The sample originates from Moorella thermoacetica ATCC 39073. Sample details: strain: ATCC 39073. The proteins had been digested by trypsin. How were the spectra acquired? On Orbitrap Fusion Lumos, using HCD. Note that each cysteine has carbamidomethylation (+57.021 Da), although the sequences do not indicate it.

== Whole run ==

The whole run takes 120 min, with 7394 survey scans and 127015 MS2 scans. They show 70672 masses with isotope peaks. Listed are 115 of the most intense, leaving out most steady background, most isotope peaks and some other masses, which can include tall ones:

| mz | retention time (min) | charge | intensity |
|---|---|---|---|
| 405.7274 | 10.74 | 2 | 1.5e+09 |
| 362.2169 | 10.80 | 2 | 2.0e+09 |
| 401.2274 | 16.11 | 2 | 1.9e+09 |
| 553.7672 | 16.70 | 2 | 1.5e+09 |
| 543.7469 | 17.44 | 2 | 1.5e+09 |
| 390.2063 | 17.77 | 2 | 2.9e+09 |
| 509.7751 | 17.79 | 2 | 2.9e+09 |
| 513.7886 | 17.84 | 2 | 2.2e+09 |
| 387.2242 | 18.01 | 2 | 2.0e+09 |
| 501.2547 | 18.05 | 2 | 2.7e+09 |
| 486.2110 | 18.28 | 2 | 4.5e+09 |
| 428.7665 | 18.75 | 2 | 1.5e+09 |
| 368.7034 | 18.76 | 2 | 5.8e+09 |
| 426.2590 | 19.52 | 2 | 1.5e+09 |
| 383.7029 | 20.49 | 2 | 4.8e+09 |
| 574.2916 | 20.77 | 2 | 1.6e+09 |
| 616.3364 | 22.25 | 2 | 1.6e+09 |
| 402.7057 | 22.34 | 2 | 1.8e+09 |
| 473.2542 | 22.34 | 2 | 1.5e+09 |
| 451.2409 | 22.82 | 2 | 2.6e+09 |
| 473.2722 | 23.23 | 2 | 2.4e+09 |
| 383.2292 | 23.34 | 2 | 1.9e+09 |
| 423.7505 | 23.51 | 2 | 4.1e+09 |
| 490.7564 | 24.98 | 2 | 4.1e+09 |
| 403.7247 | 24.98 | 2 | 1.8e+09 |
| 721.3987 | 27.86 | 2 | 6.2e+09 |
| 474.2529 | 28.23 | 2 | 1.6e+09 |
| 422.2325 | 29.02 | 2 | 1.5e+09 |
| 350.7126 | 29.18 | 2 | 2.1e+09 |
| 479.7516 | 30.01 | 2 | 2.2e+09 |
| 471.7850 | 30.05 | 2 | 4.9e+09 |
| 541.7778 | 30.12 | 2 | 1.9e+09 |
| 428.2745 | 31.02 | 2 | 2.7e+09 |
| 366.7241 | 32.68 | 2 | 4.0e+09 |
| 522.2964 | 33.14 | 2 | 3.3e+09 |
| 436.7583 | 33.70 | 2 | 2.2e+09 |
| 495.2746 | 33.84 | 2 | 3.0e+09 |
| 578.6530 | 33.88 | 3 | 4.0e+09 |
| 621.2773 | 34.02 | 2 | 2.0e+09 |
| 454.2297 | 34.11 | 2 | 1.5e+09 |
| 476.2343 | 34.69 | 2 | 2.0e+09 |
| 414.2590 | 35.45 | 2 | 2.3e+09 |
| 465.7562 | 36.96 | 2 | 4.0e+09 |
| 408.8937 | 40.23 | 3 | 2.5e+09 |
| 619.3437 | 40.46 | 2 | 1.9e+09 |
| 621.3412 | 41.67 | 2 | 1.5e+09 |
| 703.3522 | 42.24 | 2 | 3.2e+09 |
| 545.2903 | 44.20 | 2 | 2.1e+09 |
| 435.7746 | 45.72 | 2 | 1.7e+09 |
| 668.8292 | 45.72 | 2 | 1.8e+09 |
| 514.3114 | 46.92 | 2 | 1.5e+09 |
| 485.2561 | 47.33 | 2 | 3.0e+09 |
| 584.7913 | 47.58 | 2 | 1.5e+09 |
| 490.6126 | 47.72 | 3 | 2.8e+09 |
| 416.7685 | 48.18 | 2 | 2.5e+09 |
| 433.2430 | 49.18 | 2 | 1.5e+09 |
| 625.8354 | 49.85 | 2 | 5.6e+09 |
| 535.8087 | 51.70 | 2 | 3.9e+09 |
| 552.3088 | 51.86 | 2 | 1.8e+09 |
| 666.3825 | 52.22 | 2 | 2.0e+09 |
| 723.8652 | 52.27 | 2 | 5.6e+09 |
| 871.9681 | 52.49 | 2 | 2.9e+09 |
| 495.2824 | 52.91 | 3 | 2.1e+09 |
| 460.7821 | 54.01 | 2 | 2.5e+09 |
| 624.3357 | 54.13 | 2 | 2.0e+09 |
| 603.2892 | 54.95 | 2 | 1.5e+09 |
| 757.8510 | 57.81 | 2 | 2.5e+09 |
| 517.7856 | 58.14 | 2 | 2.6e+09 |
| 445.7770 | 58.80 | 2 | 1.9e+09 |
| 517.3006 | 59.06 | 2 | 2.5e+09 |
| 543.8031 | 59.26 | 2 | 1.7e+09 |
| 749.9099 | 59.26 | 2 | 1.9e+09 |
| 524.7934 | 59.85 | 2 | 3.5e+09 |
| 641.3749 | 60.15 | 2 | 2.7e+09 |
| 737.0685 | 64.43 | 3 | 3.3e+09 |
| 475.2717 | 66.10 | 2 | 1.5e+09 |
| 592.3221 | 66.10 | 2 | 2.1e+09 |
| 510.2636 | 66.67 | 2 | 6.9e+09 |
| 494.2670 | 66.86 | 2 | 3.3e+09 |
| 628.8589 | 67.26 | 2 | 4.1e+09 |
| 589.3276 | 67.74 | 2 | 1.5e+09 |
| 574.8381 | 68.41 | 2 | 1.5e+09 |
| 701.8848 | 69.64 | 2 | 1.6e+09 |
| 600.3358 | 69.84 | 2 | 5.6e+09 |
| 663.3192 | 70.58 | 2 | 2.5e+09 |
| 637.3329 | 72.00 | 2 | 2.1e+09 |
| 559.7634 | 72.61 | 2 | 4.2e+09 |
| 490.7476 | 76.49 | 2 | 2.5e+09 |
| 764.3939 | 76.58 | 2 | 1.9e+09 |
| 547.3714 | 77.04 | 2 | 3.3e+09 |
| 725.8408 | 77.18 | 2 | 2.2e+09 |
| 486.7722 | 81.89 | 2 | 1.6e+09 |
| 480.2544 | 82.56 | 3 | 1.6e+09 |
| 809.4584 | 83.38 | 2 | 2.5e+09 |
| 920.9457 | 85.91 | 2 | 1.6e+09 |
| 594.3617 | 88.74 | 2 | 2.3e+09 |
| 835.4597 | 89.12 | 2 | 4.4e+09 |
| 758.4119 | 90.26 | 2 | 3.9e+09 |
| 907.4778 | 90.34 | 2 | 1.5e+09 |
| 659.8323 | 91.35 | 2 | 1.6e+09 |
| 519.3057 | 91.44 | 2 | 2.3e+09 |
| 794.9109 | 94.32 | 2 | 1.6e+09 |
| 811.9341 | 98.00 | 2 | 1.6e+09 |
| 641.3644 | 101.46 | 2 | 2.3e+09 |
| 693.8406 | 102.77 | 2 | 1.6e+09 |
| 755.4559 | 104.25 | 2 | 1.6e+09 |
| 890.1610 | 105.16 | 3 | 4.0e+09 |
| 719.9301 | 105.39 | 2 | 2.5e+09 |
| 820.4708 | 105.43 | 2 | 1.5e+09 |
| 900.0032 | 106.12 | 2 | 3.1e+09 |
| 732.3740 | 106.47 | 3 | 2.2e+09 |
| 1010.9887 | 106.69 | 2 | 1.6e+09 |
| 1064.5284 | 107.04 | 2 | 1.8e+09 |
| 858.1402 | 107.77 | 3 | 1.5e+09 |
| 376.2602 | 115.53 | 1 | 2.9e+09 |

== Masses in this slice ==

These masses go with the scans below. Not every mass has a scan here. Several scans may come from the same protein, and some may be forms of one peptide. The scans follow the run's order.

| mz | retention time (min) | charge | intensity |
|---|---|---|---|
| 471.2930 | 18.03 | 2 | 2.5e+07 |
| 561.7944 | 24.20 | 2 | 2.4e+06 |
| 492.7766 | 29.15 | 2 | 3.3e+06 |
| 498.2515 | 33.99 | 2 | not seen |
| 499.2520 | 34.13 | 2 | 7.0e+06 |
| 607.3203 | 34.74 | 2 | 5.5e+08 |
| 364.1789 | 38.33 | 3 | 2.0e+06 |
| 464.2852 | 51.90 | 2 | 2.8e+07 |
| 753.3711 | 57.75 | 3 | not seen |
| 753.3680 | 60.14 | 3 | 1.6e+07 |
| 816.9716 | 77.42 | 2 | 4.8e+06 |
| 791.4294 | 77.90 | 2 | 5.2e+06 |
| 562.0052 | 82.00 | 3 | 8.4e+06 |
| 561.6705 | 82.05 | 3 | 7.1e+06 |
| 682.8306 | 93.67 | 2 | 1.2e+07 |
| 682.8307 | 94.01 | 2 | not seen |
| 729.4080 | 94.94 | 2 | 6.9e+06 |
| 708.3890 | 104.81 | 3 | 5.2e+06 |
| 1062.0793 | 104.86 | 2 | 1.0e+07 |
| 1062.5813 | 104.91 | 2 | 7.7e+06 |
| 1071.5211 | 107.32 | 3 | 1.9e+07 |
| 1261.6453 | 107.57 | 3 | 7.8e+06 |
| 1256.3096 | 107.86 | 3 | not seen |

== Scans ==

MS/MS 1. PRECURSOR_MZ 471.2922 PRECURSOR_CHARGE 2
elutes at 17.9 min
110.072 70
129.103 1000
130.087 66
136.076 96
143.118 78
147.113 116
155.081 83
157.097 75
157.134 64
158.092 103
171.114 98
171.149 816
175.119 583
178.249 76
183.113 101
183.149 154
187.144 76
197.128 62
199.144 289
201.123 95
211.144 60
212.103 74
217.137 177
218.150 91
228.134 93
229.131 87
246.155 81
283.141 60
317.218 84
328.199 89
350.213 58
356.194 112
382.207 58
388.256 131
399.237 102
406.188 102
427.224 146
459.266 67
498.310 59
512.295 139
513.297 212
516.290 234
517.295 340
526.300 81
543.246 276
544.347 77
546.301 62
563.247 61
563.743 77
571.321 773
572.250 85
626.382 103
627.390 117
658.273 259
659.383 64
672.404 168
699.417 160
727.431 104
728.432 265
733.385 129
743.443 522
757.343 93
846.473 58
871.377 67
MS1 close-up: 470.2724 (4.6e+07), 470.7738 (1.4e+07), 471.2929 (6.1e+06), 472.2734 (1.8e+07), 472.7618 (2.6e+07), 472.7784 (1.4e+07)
Top candidate: VVAGAGVAVAK (confidence 0.99)
Ions assigned:
ion	m/z
y1	147.11
y2	218.15
y3	317.22
y4	388.26
y6	544.35
y8	672.40
y9	743.44
b2	199.14
y1-H2O	129.10
y1-NH3	130.09
y2-NH3	201.12
a2	171.15
internal-VAG	228.13

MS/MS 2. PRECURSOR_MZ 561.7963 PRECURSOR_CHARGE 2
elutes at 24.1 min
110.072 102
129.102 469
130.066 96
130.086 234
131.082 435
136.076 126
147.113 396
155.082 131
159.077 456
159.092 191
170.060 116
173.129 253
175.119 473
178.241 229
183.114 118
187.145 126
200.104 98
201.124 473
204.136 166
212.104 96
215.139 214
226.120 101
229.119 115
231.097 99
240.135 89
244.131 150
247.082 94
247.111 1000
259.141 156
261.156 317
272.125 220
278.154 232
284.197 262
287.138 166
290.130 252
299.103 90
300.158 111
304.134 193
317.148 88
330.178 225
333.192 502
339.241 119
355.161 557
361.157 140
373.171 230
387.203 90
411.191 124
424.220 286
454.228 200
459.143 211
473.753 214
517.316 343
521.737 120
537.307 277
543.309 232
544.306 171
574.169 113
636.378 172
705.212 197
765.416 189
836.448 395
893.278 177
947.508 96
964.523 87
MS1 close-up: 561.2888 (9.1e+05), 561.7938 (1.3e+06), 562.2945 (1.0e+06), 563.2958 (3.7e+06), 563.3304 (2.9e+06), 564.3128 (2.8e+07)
Top candidate: SAQAEVLYNK (confidence 0.99)
Ions assigned:
ion	m/z
y1	147.11
y2	261.16
y3	424.22
y4	537.31
y5	636.38
y6	765.42
y7	836.45
y8	964.52
b2	159.08
b3	287.14
y1-H2O	129.10
y1-NH3	130.09
y2-NH3	244.13
y8-H2O 2+	473.75
a2	131.08
a3	259.14
internal-AEV	300.16
imm(Y)	136.08

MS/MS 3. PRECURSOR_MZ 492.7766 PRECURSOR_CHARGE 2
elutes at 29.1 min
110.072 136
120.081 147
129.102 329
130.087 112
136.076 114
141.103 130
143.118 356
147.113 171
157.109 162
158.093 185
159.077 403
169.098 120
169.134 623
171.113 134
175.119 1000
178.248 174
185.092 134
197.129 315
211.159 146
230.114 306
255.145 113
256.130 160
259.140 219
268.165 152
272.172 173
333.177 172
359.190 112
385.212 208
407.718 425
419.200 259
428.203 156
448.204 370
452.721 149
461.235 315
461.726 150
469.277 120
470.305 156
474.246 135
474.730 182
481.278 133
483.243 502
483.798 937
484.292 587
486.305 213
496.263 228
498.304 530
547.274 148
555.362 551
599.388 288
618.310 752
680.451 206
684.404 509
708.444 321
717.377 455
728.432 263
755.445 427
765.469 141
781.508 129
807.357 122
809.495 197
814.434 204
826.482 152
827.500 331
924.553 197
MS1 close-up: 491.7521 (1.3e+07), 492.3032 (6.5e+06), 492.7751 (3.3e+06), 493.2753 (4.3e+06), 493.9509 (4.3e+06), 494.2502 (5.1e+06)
Top candidate: TGAAEAVLPR (confidence 0.95)
Ions assigned:
ion	m/z
y1	175.12
y2	272.17
y5	555.36
y6	684.40
y7	755.45
y8	826.48
b2	159.08
b3	230.11
y1-H2O	157.11
y1-NH3	158.09
y2-NH3	255.15
Likely interfering peptide: GIPVAVDGEK/2 at m/z 492.77, with y1 147.11, b2 171.11, b3 268.17, y3 333.18, y4 448.20, y5 547.27, y6 618.31, y7 717.38, y8 814.43

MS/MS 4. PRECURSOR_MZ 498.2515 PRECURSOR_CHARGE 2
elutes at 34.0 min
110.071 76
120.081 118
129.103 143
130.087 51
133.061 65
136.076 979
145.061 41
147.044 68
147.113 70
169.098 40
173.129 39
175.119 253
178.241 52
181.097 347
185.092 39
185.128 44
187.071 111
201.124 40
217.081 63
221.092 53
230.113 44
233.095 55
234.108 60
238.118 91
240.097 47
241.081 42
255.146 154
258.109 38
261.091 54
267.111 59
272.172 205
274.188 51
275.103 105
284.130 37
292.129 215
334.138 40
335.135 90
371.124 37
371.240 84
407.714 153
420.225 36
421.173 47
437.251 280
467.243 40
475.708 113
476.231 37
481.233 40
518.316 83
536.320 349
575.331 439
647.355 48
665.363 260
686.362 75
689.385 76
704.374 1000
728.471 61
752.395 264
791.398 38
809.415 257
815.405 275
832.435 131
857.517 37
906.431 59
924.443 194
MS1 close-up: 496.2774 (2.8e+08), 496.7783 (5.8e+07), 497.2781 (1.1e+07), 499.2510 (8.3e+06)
Top candidate: YQEGFVPR (confidence 0.99)
Ions assigned:
ion	m/z
y1	175.12
y2	272.17
y3	371.24
y5	575.33
y6	704.37
y7	832.44
b2	292.13
b3	421.17
y2-NH3	255.15
y6-H2O	686.36
y7-NH3	815.41
y7-H2O 2+	407.71
b2-NH3	275.10
internal-EG	187.07
internal-QE-CO	230.11
internal-QE-H2O	240.10
internal-QE	258.11
internal-EGF	334.14
imm(F)	120.08
imm(Y)	136.08

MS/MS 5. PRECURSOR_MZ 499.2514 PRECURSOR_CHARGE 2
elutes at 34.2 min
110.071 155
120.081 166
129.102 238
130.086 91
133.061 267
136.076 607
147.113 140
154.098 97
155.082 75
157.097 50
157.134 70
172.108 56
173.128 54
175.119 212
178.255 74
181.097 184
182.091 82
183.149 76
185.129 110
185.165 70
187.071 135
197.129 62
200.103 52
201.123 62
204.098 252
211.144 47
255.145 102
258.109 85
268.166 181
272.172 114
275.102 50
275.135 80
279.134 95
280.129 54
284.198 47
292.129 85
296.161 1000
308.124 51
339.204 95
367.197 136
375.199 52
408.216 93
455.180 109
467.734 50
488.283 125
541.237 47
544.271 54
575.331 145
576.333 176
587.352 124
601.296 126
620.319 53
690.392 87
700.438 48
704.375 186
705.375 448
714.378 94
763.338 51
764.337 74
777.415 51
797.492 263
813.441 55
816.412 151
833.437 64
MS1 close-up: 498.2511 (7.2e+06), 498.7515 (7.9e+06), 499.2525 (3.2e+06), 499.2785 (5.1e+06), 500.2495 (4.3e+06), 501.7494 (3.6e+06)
Top candidate: YQEGFVPR picked at isotope +2 (confidence 0.60); something unlisted (confidence 0.40)
Ions assigned:
ion	m/z
y1	175.12
y2	272.17
y5	575.33
y6	704.38
b2	292.13
y2-NH3	255.15
b2-NH3	275.10
imm(F)	120.08
imm(Y)	136.08
y5 isotope	576.33
y6 isotope	705.38

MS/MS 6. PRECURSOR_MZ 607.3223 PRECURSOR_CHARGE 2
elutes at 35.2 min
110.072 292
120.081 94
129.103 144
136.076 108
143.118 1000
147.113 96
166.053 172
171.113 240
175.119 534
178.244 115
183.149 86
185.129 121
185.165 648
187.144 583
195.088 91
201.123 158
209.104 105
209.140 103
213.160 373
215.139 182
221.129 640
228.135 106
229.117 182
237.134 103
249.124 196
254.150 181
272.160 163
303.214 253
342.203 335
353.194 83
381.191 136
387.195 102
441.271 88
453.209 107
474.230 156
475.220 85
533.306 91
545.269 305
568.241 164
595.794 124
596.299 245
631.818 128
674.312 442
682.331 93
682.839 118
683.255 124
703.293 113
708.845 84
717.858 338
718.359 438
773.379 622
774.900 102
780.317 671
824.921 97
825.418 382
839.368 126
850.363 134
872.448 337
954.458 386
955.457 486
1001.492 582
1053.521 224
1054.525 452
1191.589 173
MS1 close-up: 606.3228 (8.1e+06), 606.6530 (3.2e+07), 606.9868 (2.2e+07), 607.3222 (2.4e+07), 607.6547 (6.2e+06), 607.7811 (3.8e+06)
Top candidate: LVEVVEASPDR (confidence 0.90)
Ions assigned:
ion	m/z
y1	175.12
y3	387.20
y4	474.23
y5	545.27
y6	674.31
y7	773.38
y8	872.45
y9	1001.49
b2	213.16
b3	342.20
b4	441.27
a2	185.17
Likely interfering peptide: GITIATAHVEYETEKR/3 at m/z 606.65, with b2 171.11, b3 272.16, y2 303.21, y4 533.31, y7 954.46, y8 1053.52

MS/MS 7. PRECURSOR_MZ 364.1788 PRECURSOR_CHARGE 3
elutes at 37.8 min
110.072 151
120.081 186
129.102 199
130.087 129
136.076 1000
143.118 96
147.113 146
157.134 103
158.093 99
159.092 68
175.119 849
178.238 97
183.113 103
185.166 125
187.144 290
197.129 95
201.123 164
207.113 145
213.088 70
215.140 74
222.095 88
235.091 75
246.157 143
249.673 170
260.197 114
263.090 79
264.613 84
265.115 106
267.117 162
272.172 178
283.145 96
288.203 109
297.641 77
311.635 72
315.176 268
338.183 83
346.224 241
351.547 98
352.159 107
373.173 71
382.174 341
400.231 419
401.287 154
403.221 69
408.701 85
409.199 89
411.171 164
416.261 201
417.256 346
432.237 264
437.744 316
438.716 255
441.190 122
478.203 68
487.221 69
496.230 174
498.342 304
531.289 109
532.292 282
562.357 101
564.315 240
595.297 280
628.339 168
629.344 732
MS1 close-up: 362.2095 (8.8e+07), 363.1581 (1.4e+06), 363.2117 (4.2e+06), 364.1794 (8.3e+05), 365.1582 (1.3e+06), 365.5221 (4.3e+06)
Top candidate: unidentified

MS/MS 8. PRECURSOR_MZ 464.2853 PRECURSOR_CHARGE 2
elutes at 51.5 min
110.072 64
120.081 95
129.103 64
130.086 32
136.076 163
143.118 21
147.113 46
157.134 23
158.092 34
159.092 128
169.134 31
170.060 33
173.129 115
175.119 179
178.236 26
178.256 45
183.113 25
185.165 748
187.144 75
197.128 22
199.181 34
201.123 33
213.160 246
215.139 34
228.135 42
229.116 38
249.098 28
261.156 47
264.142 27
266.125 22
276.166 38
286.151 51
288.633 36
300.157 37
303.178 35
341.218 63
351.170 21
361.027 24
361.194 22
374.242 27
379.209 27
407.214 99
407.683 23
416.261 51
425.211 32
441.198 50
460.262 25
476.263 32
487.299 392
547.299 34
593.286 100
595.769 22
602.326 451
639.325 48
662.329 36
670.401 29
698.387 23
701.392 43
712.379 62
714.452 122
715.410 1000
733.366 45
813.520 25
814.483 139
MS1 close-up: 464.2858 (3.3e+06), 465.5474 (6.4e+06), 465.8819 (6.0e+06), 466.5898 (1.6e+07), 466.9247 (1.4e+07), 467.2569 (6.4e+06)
Top candidate: LVIDALQR (confidence 0.99)
Ions assigned:
ion	m/z
y1	175.12
y2	303.18
y3	416.26
y4	487.30
y5	602.33
y6	715.41
y7	814.48
b2	213.16
y1-NH3	158.09
y2-NH3	286.15
y6-NH3	698.39
a2	185.17
internal-ID-CO	201.12
internal-ID	229.12
internal-IDA	300.16

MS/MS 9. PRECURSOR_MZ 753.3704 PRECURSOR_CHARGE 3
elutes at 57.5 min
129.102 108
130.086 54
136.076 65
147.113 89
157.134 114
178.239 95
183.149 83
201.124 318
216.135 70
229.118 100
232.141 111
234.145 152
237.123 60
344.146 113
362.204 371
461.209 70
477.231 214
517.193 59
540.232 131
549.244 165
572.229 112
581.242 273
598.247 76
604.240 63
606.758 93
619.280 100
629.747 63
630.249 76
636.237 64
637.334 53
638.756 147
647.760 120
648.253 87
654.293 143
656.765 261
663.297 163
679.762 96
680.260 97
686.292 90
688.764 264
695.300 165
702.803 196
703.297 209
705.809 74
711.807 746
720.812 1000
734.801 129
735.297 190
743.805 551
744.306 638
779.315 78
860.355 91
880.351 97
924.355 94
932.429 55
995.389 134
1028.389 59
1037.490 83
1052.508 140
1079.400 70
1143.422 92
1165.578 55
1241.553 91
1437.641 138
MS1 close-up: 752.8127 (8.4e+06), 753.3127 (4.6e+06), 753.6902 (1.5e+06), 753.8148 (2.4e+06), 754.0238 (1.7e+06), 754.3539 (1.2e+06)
Top candidate: AIPLTTSHPVFVDTCGTGGDGR (confidence 0.90)
Ions assigned:
ion	m/z
y2	232.14
y5	461.21
y7	619.28
y8	779.32
y9	880.35
y10	995.39
y14	1437.64
y18 2+	932.43
y20 2+	1037.49
a2	157.13

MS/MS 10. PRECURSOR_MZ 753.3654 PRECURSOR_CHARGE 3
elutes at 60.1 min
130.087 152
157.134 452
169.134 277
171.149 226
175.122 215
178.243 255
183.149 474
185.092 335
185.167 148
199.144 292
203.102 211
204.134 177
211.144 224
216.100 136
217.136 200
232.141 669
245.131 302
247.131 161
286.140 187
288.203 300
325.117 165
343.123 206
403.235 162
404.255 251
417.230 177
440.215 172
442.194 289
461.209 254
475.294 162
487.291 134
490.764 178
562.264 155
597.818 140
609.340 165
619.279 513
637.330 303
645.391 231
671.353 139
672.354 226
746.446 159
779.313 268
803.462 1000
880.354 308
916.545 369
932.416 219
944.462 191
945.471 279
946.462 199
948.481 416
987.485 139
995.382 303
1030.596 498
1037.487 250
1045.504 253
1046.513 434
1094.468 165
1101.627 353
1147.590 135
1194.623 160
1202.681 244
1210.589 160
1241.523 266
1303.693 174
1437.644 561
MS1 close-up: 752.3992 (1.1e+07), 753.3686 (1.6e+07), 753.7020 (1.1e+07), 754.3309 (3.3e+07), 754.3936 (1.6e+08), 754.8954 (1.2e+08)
The same precursor as scan 9, but 3 min later. The peaks in common include scan 9's y5, y7, y8, y9, y10, y14, y18 2+ and y20 2+.
Top candidate: AIPLTTSHPVFVDTCGTGGDGR (confidence 0.99)
Ions assigned:
ion	m/z
y1	175.12
y2	232.14
y5	461.21
y6	562.26
y7	619.28
y8	779.31
y9	880.35
y10	995.38
y11	1094.47
y12	1241.52
y14	1437.64
y18 2+	932.42
y20 2+	1037.49
a2	157.13
internal-GTG	216.10
internal-PLTTSH	637.33
Likely interfering peptide: TTTTANLGTGLASLGK/2 at m/z 753.41, with b2 203.10, y2 204.13, y7 645.39, y8 746.45, y9 803.46, y10 916.55, y11 1030.60, y12 1101.63, y13 1202.68

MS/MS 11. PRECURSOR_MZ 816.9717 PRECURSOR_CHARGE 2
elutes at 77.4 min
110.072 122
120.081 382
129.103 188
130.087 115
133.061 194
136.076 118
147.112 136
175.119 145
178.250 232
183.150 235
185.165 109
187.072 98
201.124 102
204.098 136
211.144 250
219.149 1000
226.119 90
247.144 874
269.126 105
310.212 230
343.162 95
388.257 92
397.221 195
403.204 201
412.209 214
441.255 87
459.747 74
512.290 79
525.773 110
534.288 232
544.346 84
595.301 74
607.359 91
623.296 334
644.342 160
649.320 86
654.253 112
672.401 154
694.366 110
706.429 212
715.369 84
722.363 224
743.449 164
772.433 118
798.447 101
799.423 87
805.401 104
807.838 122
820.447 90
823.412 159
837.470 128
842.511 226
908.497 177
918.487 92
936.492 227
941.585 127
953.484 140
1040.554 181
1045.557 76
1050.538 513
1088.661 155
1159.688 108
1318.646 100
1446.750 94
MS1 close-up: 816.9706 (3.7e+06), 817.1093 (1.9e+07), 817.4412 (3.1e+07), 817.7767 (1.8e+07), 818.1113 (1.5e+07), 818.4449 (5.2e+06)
Relative to scan 1, the neutral mass is about 691.36 Da heavier. Shared peaks include scan 1's y1, y4, y6, y8 and y9.
Top candidate: ISTTAAFVVAGAGVAVAK (confidence 0.99)
Ions assigned:
ion	m/z
y1	147.11
y4	388.26
y6	544.35
y8	672.40
y9	743.45
y10	842.51
y11	941.59
y12	1088.66
y13	1159.69
b2	201.12
y1-H2O	129.10
y1-NH3	130.09
y14-NH3 2+	607.36
imm(F)	120.08

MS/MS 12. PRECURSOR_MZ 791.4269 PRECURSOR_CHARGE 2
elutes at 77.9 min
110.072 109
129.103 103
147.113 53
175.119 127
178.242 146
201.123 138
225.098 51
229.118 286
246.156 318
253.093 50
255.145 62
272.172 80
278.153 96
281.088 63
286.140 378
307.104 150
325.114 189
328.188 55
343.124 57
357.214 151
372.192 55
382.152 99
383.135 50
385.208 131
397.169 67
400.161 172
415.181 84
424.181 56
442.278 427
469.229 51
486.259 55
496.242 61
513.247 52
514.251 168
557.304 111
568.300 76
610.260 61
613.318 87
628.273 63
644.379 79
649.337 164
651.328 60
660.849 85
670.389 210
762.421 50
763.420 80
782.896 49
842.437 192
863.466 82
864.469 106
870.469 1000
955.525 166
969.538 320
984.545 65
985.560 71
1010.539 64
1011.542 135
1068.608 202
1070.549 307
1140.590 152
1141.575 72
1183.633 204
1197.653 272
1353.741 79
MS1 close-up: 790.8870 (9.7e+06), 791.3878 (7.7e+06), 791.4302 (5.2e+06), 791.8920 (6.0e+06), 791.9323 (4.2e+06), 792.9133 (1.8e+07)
Top candidate: VEGVEVVPEAIVDAR (confidence 0.50); VEGVEVVPEAVIDAR (confidence 0.45)
Ions assigned for the first candidate:
ion	m/z
y1	175.12
y2	246.16
y6	644.38
y8	870.47
y9	969.54
y10	1068.61
y11	1197.65
y13	1353.74
b2	229.12
b3	286.14
b4	385.21
b5	514.25
b6	613.32
b5-H2O	496.24
a2	201.12
a4	357.21
a5	486.26
internal-VEV	328.19
internal-EGVE	415.18

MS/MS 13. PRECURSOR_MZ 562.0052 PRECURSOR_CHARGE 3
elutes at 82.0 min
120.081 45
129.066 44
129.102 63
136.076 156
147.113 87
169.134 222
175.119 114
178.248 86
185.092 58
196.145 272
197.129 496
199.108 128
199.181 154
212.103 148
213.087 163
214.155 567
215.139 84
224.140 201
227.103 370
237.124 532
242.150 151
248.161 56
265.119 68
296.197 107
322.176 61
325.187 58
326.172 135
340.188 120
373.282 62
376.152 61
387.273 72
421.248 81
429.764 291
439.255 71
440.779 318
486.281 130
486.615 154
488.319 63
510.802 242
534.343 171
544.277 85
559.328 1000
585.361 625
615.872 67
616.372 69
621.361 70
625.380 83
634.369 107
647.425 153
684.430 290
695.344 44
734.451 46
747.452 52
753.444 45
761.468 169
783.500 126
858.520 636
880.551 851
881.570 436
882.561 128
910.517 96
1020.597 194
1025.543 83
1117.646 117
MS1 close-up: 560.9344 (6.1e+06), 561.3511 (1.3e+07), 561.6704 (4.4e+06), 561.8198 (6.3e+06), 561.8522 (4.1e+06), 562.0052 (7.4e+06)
Top candidate: LLPELPPGLQHVTLR picked at isotope +1 (confidence 0.99)
Ions assigned:
ion	m/z
y1	175.12
y4	488.32
y5	625.38
y6	753.44
y9	1020.60
y9 2+	510.80
y10	1117.65
y10 2+	559.33
y11 2+	615.87
y13 3+	486.28
a2	199.18
y13 3+ isotope	486.62
y11 2+ isotope	616.37

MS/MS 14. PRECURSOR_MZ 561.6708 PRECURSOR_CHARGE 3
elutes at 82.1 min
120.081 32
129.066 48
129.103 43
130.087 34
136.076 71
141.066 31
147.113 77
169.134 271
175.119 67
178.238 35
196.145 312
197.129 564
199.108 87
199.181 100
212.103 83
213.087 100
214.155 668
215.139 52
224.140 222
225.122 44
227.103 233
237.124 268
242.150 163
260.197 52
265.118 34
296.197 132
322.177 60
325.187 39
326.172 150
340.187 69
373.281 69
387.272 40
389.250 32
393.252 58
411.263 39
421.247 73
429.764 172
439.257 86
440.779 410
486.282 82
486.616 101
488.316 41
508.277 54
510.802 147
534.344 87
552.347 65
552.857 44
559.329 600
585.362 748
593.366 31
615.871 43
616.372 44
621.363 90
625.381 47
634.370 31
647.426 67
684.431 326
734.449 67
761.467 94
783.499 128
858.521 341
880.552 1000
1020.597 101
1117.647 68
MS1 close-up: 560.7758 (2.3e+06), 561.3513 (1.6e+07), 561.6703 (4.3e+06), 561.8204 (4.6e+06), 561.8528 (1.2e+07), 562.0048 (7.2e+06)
Top candidate: LLPELPPGLQHVTLR (confidence 0.90)
Ions assigned:
ion	m/z
y1	175.12
y3	389.25
y4	488.32
y5	625.38
y9	1020.60
y9 2+	510.80
y10	1117.65
y10 2+	559.33
y11 2+	615.87
y13 3+	486.28
a2	199.18
y13 3+ isotope	486.62
y11 2+ isotope	616.37
Likely interfering peptide: QLPVVPDILK/2 at m/z 561.35, with y1 147.11, b2 242.15, y2 260.20, y3 373.28, y5 585.36, y6 684.43, y7 783.50, y8 880.55

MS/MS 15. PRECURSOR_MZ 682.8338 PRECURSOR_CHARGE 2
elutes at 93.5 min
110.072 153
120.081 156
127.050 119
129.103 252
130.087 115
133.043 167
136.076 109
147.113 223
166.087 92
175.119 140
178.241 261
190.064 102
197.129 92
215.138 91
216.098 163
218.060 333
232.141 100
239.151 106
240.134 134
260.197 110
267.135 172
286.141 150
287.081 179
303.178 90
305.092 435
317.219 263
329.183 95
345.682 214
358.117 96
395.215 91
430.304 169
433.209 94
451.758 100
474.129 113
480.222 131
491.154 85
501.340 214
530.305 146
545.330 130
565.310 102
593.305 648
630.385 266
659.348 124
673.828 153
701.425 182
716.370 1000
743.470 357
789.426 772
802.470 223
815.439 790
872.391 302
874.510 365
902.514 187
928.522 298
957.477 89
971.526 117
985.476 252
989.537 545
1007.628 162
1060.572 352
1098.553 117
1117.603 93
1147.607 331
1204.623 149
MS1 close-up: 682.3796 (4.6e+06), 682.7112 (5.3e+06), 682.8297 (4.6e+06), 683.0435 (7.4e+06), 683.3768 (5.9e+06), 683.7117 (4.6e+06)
Top candidate: CGSADMLEALGIK (confidence 0.99)
Ions assigned:
ion	m/z
y1	147.11
y2	260.20
y3	317.22
y4	430.30
y5	501.34
y6	630.39
y7	743.47
y8	874.51
y9	989.54
y10	1060.57
y11	1147.61
y12	1204.62
b2	218.06
b3	305.09
b5	491.15
y1-H2O	129.10
y1-NH3	130.09
y9-H2O	971.53
b3-H2O	287.08
b4-H2O	358.12
a1	133.04
a2	190.06
precursor-H2O 2+	673.83
internal-GSA	216.10

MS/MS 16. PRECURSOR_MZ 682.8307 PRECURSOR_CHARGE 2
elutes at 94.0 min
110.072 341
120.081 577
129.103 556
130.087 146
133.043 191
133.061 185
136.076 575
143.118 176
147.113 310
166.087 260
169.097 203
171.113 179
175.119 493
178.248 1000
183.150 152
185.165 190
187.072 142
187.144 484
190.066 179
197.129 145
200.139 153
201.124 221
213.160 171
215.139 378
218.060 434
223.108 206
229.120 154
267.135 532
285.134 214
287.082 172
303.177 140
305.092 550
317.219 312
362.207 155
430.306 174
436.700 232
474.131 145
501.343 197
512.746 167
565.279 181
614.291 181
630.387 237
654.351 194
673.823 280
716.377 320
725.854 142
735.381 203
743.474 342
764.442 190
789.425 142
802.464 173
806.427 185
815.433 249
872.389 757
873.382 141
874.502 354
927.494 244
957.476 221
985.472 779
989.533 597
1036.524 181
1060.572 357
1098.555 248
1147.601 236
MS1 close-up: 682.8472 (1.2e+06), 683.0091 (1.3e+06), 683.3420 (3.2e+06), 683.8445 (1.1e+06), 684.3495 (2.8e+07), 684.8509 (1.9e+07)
Same precursor as scan 15. Recurring here: scan 15's y4, y5, y6, y7, y8, y9, y10 and y11.
Top candidate: CGSADMLEALGIK (confidence 0.99)
Ions assigned:
ion	m/z
y1	147.11
y3	317.22
y4	430.31
y5	501.34
y6	630.39
y7	743.47
y8	874.50
y9	989.53
y10	1060.57
y11	1147.60
b2	218.06
b3	305.09
y1-H2O	129.10
y1-NH3	130.09
b3-H2O	287.08
a1	133.04
a2	190.07
precursor-H2O 2+	673.82

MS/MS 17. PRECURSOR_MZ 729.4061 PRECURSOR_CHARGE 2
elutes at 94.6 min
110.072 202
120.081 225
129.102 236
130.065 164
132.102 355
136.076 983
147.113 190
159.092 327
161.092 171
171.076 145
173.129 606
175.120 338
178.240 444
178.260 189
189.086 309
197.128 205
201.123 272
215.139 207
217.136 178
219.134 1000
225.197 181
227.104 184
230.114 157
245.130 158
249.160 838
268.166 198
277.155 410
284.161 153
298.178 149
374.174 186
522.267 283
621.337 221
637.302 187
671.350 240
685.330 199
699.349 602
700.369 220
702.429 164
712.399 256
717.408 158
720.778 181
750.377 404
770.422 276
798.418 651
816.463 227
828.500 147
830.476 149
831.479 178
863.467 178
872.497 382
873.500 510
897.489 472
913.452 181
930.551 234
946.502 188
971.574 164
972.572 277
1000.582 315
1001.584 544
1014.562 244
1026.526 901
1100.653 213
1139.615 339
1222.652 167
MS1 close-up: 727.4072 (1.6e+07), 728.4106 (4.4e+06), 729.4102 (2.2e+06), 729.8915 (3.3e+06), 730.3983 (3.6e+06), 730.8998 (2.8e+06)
Top candidate: FPELVGVVSLAGGGR (confidence 0.90)
Ions assigned:
ion	m/z
y1	175.12
y10	872.50
y11	971.57
b2	245.13
b3	374.17
a2	217.14
imm(F)	120.08

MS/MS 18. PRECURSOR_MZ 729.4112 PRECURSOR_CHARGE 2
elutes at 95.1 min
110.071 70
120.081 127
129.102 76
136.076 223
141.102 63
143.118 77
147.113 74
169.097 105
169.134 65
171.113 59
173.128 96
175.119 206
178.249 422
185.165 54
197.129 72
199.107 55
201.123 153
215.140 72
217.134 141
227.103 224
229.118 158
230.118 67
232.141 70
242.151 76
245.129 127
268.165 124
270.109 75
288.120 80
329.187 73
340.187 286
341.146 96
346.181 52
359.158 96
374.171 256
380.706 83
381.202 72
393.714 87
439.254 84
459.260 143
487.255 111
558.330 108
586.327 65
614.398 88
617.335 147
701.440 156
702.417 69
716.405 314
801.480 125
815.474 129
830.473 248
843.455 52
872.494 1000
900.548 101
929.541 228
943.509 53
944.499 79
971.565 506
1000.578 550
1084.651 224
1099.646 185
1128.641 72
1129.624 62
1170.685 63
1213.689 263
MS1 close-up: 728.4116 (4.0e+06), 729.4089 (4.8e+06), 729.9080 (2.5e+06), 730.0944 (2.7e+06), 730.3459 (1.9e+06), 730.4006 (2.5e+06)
The same precursor as scan 17 and at about the same time. Recurring here: that scan's b2, b3, y1, y10 and y11.
Top candidate: FPELVGVVSLAGGGR (confidence 0.99)
Ions assigned:
ion	m/z
y1	175.12
y2	232.14
y4	346.18
y7	617.34
y8	716.41
y9	815.47
y10	872.49
y11	971.57
y12	1084.65
y13	1213.69
b2	245.13
b3	374.17
b4	487.26
b5	586.33
a2	217.13
a4	459.26
a5	558.33
internal-LAG	242.15
internal-PEL	340.19
internal-PELV	439.25
imm(F)	120.08
Likely interfering peptide: ESAAVAVESGLIVGR/2 at m/z 729.40, with b3 288.12, b4 359.16, y6 614.40, y8 830.47, y9 929.54, y10 1000.58, y11 1099.65, y12 1170.69

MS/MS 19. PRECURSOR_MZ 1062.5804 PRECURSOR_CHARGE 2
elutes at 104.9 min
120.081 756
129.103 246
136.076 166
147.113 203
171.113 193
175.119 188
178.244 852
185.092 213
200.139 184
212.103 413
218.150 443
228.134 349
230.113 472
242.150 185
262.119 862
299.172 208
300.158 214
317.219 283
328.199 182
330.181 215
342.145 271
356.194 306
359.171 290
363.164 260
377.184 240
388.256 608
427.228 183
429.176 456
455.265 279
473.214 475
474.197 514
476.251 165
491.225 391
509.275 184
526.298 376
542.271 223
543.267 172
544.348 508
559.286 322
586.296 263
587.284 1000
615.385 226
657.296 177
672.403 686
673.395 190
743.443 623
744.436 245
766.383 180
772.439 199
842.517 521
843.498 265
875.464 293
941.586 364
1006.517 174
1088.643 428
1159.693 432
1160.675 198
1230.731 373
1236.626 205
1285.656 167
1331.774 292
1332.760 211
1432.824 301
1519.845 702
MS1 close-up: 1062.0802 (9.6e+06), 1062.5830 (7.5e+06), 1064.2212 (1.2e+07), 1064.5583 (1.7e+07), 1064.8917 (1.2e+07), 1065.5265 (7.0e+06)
Top candidate: QTFNISTTAAFVVAGAGVAVAK picked at isotope +1 (confidence 0.99)
Ions assigned:
ion	m/z
y1	147.11
y2	218.15
y3	317.22
y4	388.26
y6	544.35
y7	615.39
y8	672.40
y9	743.44
y10	842.52
y11	941.59
y12	1088.64
y13	1159.69
y14	1230.73
y15	1331.77
y16	1432.82
y17	1519.85
b2	230.11
b3	377.18
b4	491.23
y1-H2O	129.10
y2-H2O	200.14
b2-H2O	212.10
b3-H2O	359.17
b4-H2O	473.21
b4-NH3	474.20
b5-H2O	586.30
b5-NH3	587.28
internal-VA	171.11
internal-NI	228.13
internal-AVA	242.15
internal-FN	262.12
internal-VAGA	299.17
internal-TFNI	476.25
imm(F)	120.08

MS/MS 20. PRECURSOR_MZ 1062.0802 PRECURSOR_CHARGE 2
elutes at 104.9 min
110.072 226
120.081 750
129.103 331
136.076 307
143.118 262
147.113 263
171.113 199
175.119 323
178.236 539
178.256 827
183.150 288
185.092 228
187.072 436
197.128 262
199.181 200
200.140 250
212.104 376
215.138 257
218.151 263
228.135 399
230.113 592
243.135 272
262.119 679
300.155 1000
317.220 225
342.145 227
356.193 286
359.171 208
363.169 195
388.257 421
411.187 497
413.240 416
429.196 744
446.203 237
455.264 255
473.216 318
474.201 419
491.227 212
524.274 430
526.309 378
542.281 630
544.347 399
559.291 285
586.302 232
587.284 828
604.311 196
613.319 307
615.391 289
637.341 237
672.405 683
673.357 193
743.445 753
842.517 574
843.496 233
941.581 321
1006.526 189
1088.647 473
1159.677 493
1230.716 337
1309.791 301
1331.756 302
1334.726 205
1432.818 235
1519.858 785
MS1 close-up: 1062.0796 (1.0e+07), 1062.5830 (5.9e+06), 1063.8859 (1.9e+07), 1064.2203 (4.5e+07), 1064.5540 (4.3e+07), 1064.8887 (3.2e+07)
Relative to scan 11, this peptide measures about 490.22 Da heavier. The peaks in common include scan 11's y4, y6, y8, y9, y10, y11, y12 and y13.
Top candidate: QTFNISTTAAFVVAGAGVAVAK (confidence 0.99)
Ions assigned:
ion	m/z
y1	147.11
y2	218.15
y3	317.22
y4	388.26
y6	544.35
y7	615.39
y8	672.41
y9	743.45
y10	842.52
y11	941.58
y12	1088.65
y13	1159.68
y14	1230.72
y15	1331.76
y16	1432.82
y17	1519.86
b2	230.11
b4	491.23
b5	604.31
y1-H2O	129.10
y2-H2O	200.14
b2-H2O	212.10
b3-H2O	359.17
b4-H2O	473.22
b4-NH3	474.20
b5-H2O	586.30
b5-NH3	587.28
internal-VA-CO	143.12
internal-VA	171.11
internal-NI	228.14
internal-FN	262.12
internal-TFN	363.17
imm(F)	120.08

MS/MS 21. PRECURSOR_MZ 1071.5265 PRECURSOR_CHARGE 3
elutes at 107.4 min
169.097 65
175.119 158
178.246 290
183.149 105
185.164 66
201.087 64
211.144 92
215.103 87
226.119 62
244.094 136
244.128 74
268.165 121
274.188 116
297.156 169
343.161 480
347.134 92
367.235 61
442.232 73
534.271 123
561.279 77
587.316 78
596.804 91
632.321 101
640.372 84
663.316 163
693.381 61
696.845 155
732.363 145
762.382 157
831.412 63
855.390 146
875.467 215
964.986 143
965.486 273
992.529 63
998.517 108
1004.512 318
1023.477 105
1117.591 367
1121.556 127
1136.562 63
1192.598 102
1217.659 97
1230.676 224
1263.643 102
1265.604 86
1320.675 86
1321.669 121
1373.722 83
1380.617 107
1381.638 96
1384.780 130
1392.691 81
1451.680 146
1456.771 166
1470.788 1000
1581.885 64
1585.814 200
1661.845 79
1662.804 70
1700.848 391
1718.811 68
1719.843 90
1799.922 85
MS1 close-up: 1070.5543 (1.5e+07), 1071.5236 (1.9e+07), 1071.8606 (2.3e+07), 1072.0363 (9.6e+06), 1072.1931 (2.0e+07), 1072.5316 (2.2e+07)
Top candidate: VVAGQHLSEAEAAEAMDIIMAGEATPAQIAAF (confidence 0.60); something unlisted (confidence 0.40)
Ions assigned:
ion	m/z
b10	992.53
b11	1121.56
b11 2+	561.28
b12	1192.60
b12 2+	596.80
b13	1263.64
b13 2+	632.32
b14	1392.69
b14 2+	696.85
b15 2+	732.36
b17 2+	855.39

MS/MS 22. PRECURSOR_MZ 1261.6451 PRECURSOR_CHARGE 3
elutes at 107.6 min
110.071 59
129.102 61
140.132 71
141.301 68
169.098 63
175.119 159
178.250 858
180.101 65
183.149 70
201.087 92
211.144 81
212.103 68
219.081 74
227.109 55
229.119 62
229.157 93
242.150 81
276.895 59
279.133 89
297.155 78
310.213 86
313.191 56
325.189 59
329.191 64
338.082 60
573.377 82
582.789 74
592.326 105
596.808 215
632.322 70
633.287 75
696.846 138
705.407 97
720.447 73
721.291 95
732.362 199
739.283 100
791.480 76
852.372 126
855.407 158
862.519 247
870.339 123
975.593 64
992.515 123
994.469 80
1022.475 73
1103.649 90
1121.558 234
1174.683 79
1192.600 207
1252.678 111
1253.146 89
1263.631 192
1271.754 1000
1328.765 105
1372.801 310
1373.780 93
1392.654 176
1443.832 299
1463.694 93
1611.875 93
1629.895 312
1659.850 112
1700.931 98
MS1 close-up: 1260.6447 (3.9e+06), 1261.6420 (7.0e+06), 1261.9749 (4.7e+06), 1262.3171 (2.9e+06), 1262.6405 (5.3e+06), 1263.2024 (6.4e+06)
Top candidate: VVAGQHLSEAEAAEAMDIIM(+15.99)AGEATPAQIAAFLTALR (confidence 0.85); VVAGQHLSEAEAAEAM(+15.99)DIIMAGEATPAQIAAFLTALR (confidence 0.10)
Ions assigned for the first candidate:
ion	m/z
y1	175.12
y5	573.38
y6	720.45
y7	791.48
y8	862.52
y9	975.59
y10	1103.65
y11	1174.68
y12	1271.75
y13	1372.80
y14	1443.83
y16	1629.90
y17	1700.93
b6	592.33
b7	705.41
b10	992.52
b11	1121.56
b12	1192.60
b12 2+	596.81
b13	1263.63
b13 2+	632.32
b14	1392.65
b14 2+	696.85
b15	1463.69
b15 2+	732.36
b17 2+	855.41
y16-H2O	1611.88
internal-PA	169.10
internal-EA	201.09
internal-M(+15.99)A	219.08
internal-DI	229.12
internal-QI	242.15
internal-PAQ	297.16
internal-AQI	313.19
imm(H)	110.07

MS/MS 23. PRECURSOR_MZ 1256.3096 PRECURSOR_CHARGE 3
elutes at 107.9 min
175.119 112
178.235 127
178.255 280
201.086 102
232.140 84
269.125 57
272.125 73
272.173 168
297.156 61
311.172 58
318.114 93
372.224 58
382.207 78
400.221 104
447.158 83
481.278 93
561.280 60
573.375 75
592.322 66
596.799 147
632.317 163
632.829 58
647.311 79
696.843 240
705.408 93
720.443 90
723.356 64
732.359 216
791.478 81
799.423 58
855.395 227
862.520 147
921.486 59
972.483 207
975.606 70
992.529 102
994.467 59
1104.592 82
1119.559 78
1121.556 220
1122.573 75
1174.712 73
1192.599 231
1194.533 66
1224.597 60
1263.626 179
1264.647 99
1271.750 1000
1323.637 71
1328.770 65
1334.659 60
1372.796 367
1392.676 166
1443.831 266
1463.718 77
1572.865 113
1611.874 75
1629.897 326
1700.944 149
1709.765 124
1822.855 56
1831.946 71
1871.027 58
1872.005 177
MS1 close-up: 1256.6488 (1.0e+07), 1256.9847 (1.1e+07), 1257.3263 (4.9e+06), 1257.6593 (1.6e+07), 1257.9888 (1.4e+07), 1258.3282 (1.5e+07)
Compared with scan 22, the neutral mass is about 16.01 Da lighter. Shared peaks include scan 22's y7, y8, y9, y12, y13, y14, y16 and y17.
Top candidate: VVAGQHLSEAEAAEAMDIIMAGEATPAQIAAFLTALR (confidence 0.99)
Ions assigned:
ion	m/z
y1	175.12
y5	573.38
y6	720.44
y7	791.48
y8	862.52
y9	975.61
y11	1174.71
y12	1271.75
y13	1372.80
y14	1443.83
y15	1572.87
y16	1629.90
y17	1700.94
y18	1831.95
b6	592.32
b7	705.41
b9	921.49
b10	992.53
b11	1121.56
b11 2+	561.28
b12	1192.60
b12 2+	596.80
b13	1263.63
b13 2+	632.32
b14	1392.68
b14 2+	696.84
b15	1463.72
b15 2+	732.36
b17	1709.77
b17 2+	855.40
b18	1822.86
y16-H2O	1611.87
b15-H2O 2+	723.36
b27-H2O 2+	1323.64
internal-EA	201.09
internal-AEA	272.13
internal-PAQ	297.16
internal-AMD	318.11
internal-EAMD	447.16
internal-PAQIA	481.28

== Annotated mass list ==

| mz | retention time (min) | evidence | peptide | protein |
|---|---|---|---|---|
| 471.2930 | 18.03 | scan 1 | VVAGAGVAVAK | trpD |
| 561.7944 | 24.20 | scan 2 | SAQAEVLYNK | 23S rRNA m(5)U-1939 methyltransferase (Q2RH77) |
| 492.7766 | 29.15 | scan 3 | TGAAEAVLPR | 23S rRNA m(5)U-1939 methyltransferase (Q2RH77) |
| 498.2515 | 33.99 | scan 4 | YQEGFVPR | 23S rRNA m(5)U-1939 methyltransferase (Q2RH77) |
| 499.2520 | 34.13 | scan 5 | YQEGFVPR picked at isotope +2 (uncertain) | 23S rRNA m(5)U-1939 methyltransferase (Q2RH77), if the peptide is right |
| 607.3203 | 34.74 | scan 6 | LVEVVEASPDR | 23S rRNA m(5)U-1939 methyltransferase (Q2RH77) |
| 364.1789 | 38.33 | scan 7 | unknown | - |
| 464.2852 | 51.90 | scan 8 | LVIDALQR | 23S rRNA m(5)U-1939 methyltransferase (Q2RH77) |
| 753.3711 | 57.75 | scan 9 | AIPLTTSHPVFVDTCGTGGDGR | trpD |
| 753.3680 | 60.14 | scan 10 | AIPLTTSHPVFVDTCGTGGDGR | trpD |
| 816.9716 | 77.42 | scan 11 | ISTTAAFVVAGAGVAVAK | trpD |
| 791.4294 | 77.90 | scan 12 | VEGVEVVPEAIVDAR (uncertain) | 23S rRNA m(5)U-1939 methyltransferase (Q2RH77), if the peptide is right |
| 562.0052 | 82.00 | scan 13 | LLPELPPGLQHVTLR picked at isotope +1 | 23S rRNA m(5)U-1939 methyltransferase (Q2RH77) |
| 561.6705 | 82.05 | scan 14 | LLPELPPGLQHVTLR | 23S rRNA m(5)U-1939 methyltransferase (Q2RH77) |
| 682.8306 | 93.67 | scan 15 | CGSADMLEALGIK | trpD |
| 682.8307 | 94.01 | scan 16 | CGSADMLEALGIK | trpD |
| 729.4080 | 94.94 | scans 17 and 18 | FPELVGVVSLAGGGR | 23S rRNA m(5)U-1939 methyltransferase (Q2RH77) |
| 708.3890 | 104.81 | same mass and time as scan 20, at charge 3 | QTFNISTTAAFVVAGAGVAVAK | trpD |
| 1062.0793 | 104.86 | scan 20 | QTFNISTTAAFVVAGAGVAVAK | trpD |
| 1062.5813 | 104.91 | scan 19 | QTFNISTTAAFVVAGAGVAVAK picked at isotope +1 | trpD |
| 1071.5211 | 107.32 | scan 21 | VVAGQHLSEAEAAEAMDIIMAGEATPAQIAAF (uncertain) | trpD, if the peptide is right |
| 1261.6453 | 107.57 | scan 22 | VVAGQHLSEAEAAEAMDIIM(+15.99)AGEATPAQIAAFLTALR (site uncertain) | trpD |
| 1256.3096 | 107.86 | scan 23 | VVAGQHLSEAEAAEAMDIIMAGEATPAQIAAFLTALR | trpD |

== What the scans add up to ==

- Scans 1, 9, 10, 11, 15, 16, 19, 20, 22 and 23: 6 peptides of Anthranilate phosphoribosyltransferase (trpD, Q2RIT6). These scans cover residues 9-45, 65-108 and 118-130 of its 339 residues. Scan 21 may belong here too.
- Scans 2, 3, 4, 6, 8, 13, 14, 17 and 18: 7 peptides of 23S rRNA m(5)U-1939 methyltransferase (Moth_1912, Q2RH77). These scans cover residues 53-63, 94-101, 168-182, 214-228, 260-267, 303-312 and 375-384 of its 473 residues. Scans 5 and 12 may belong here too.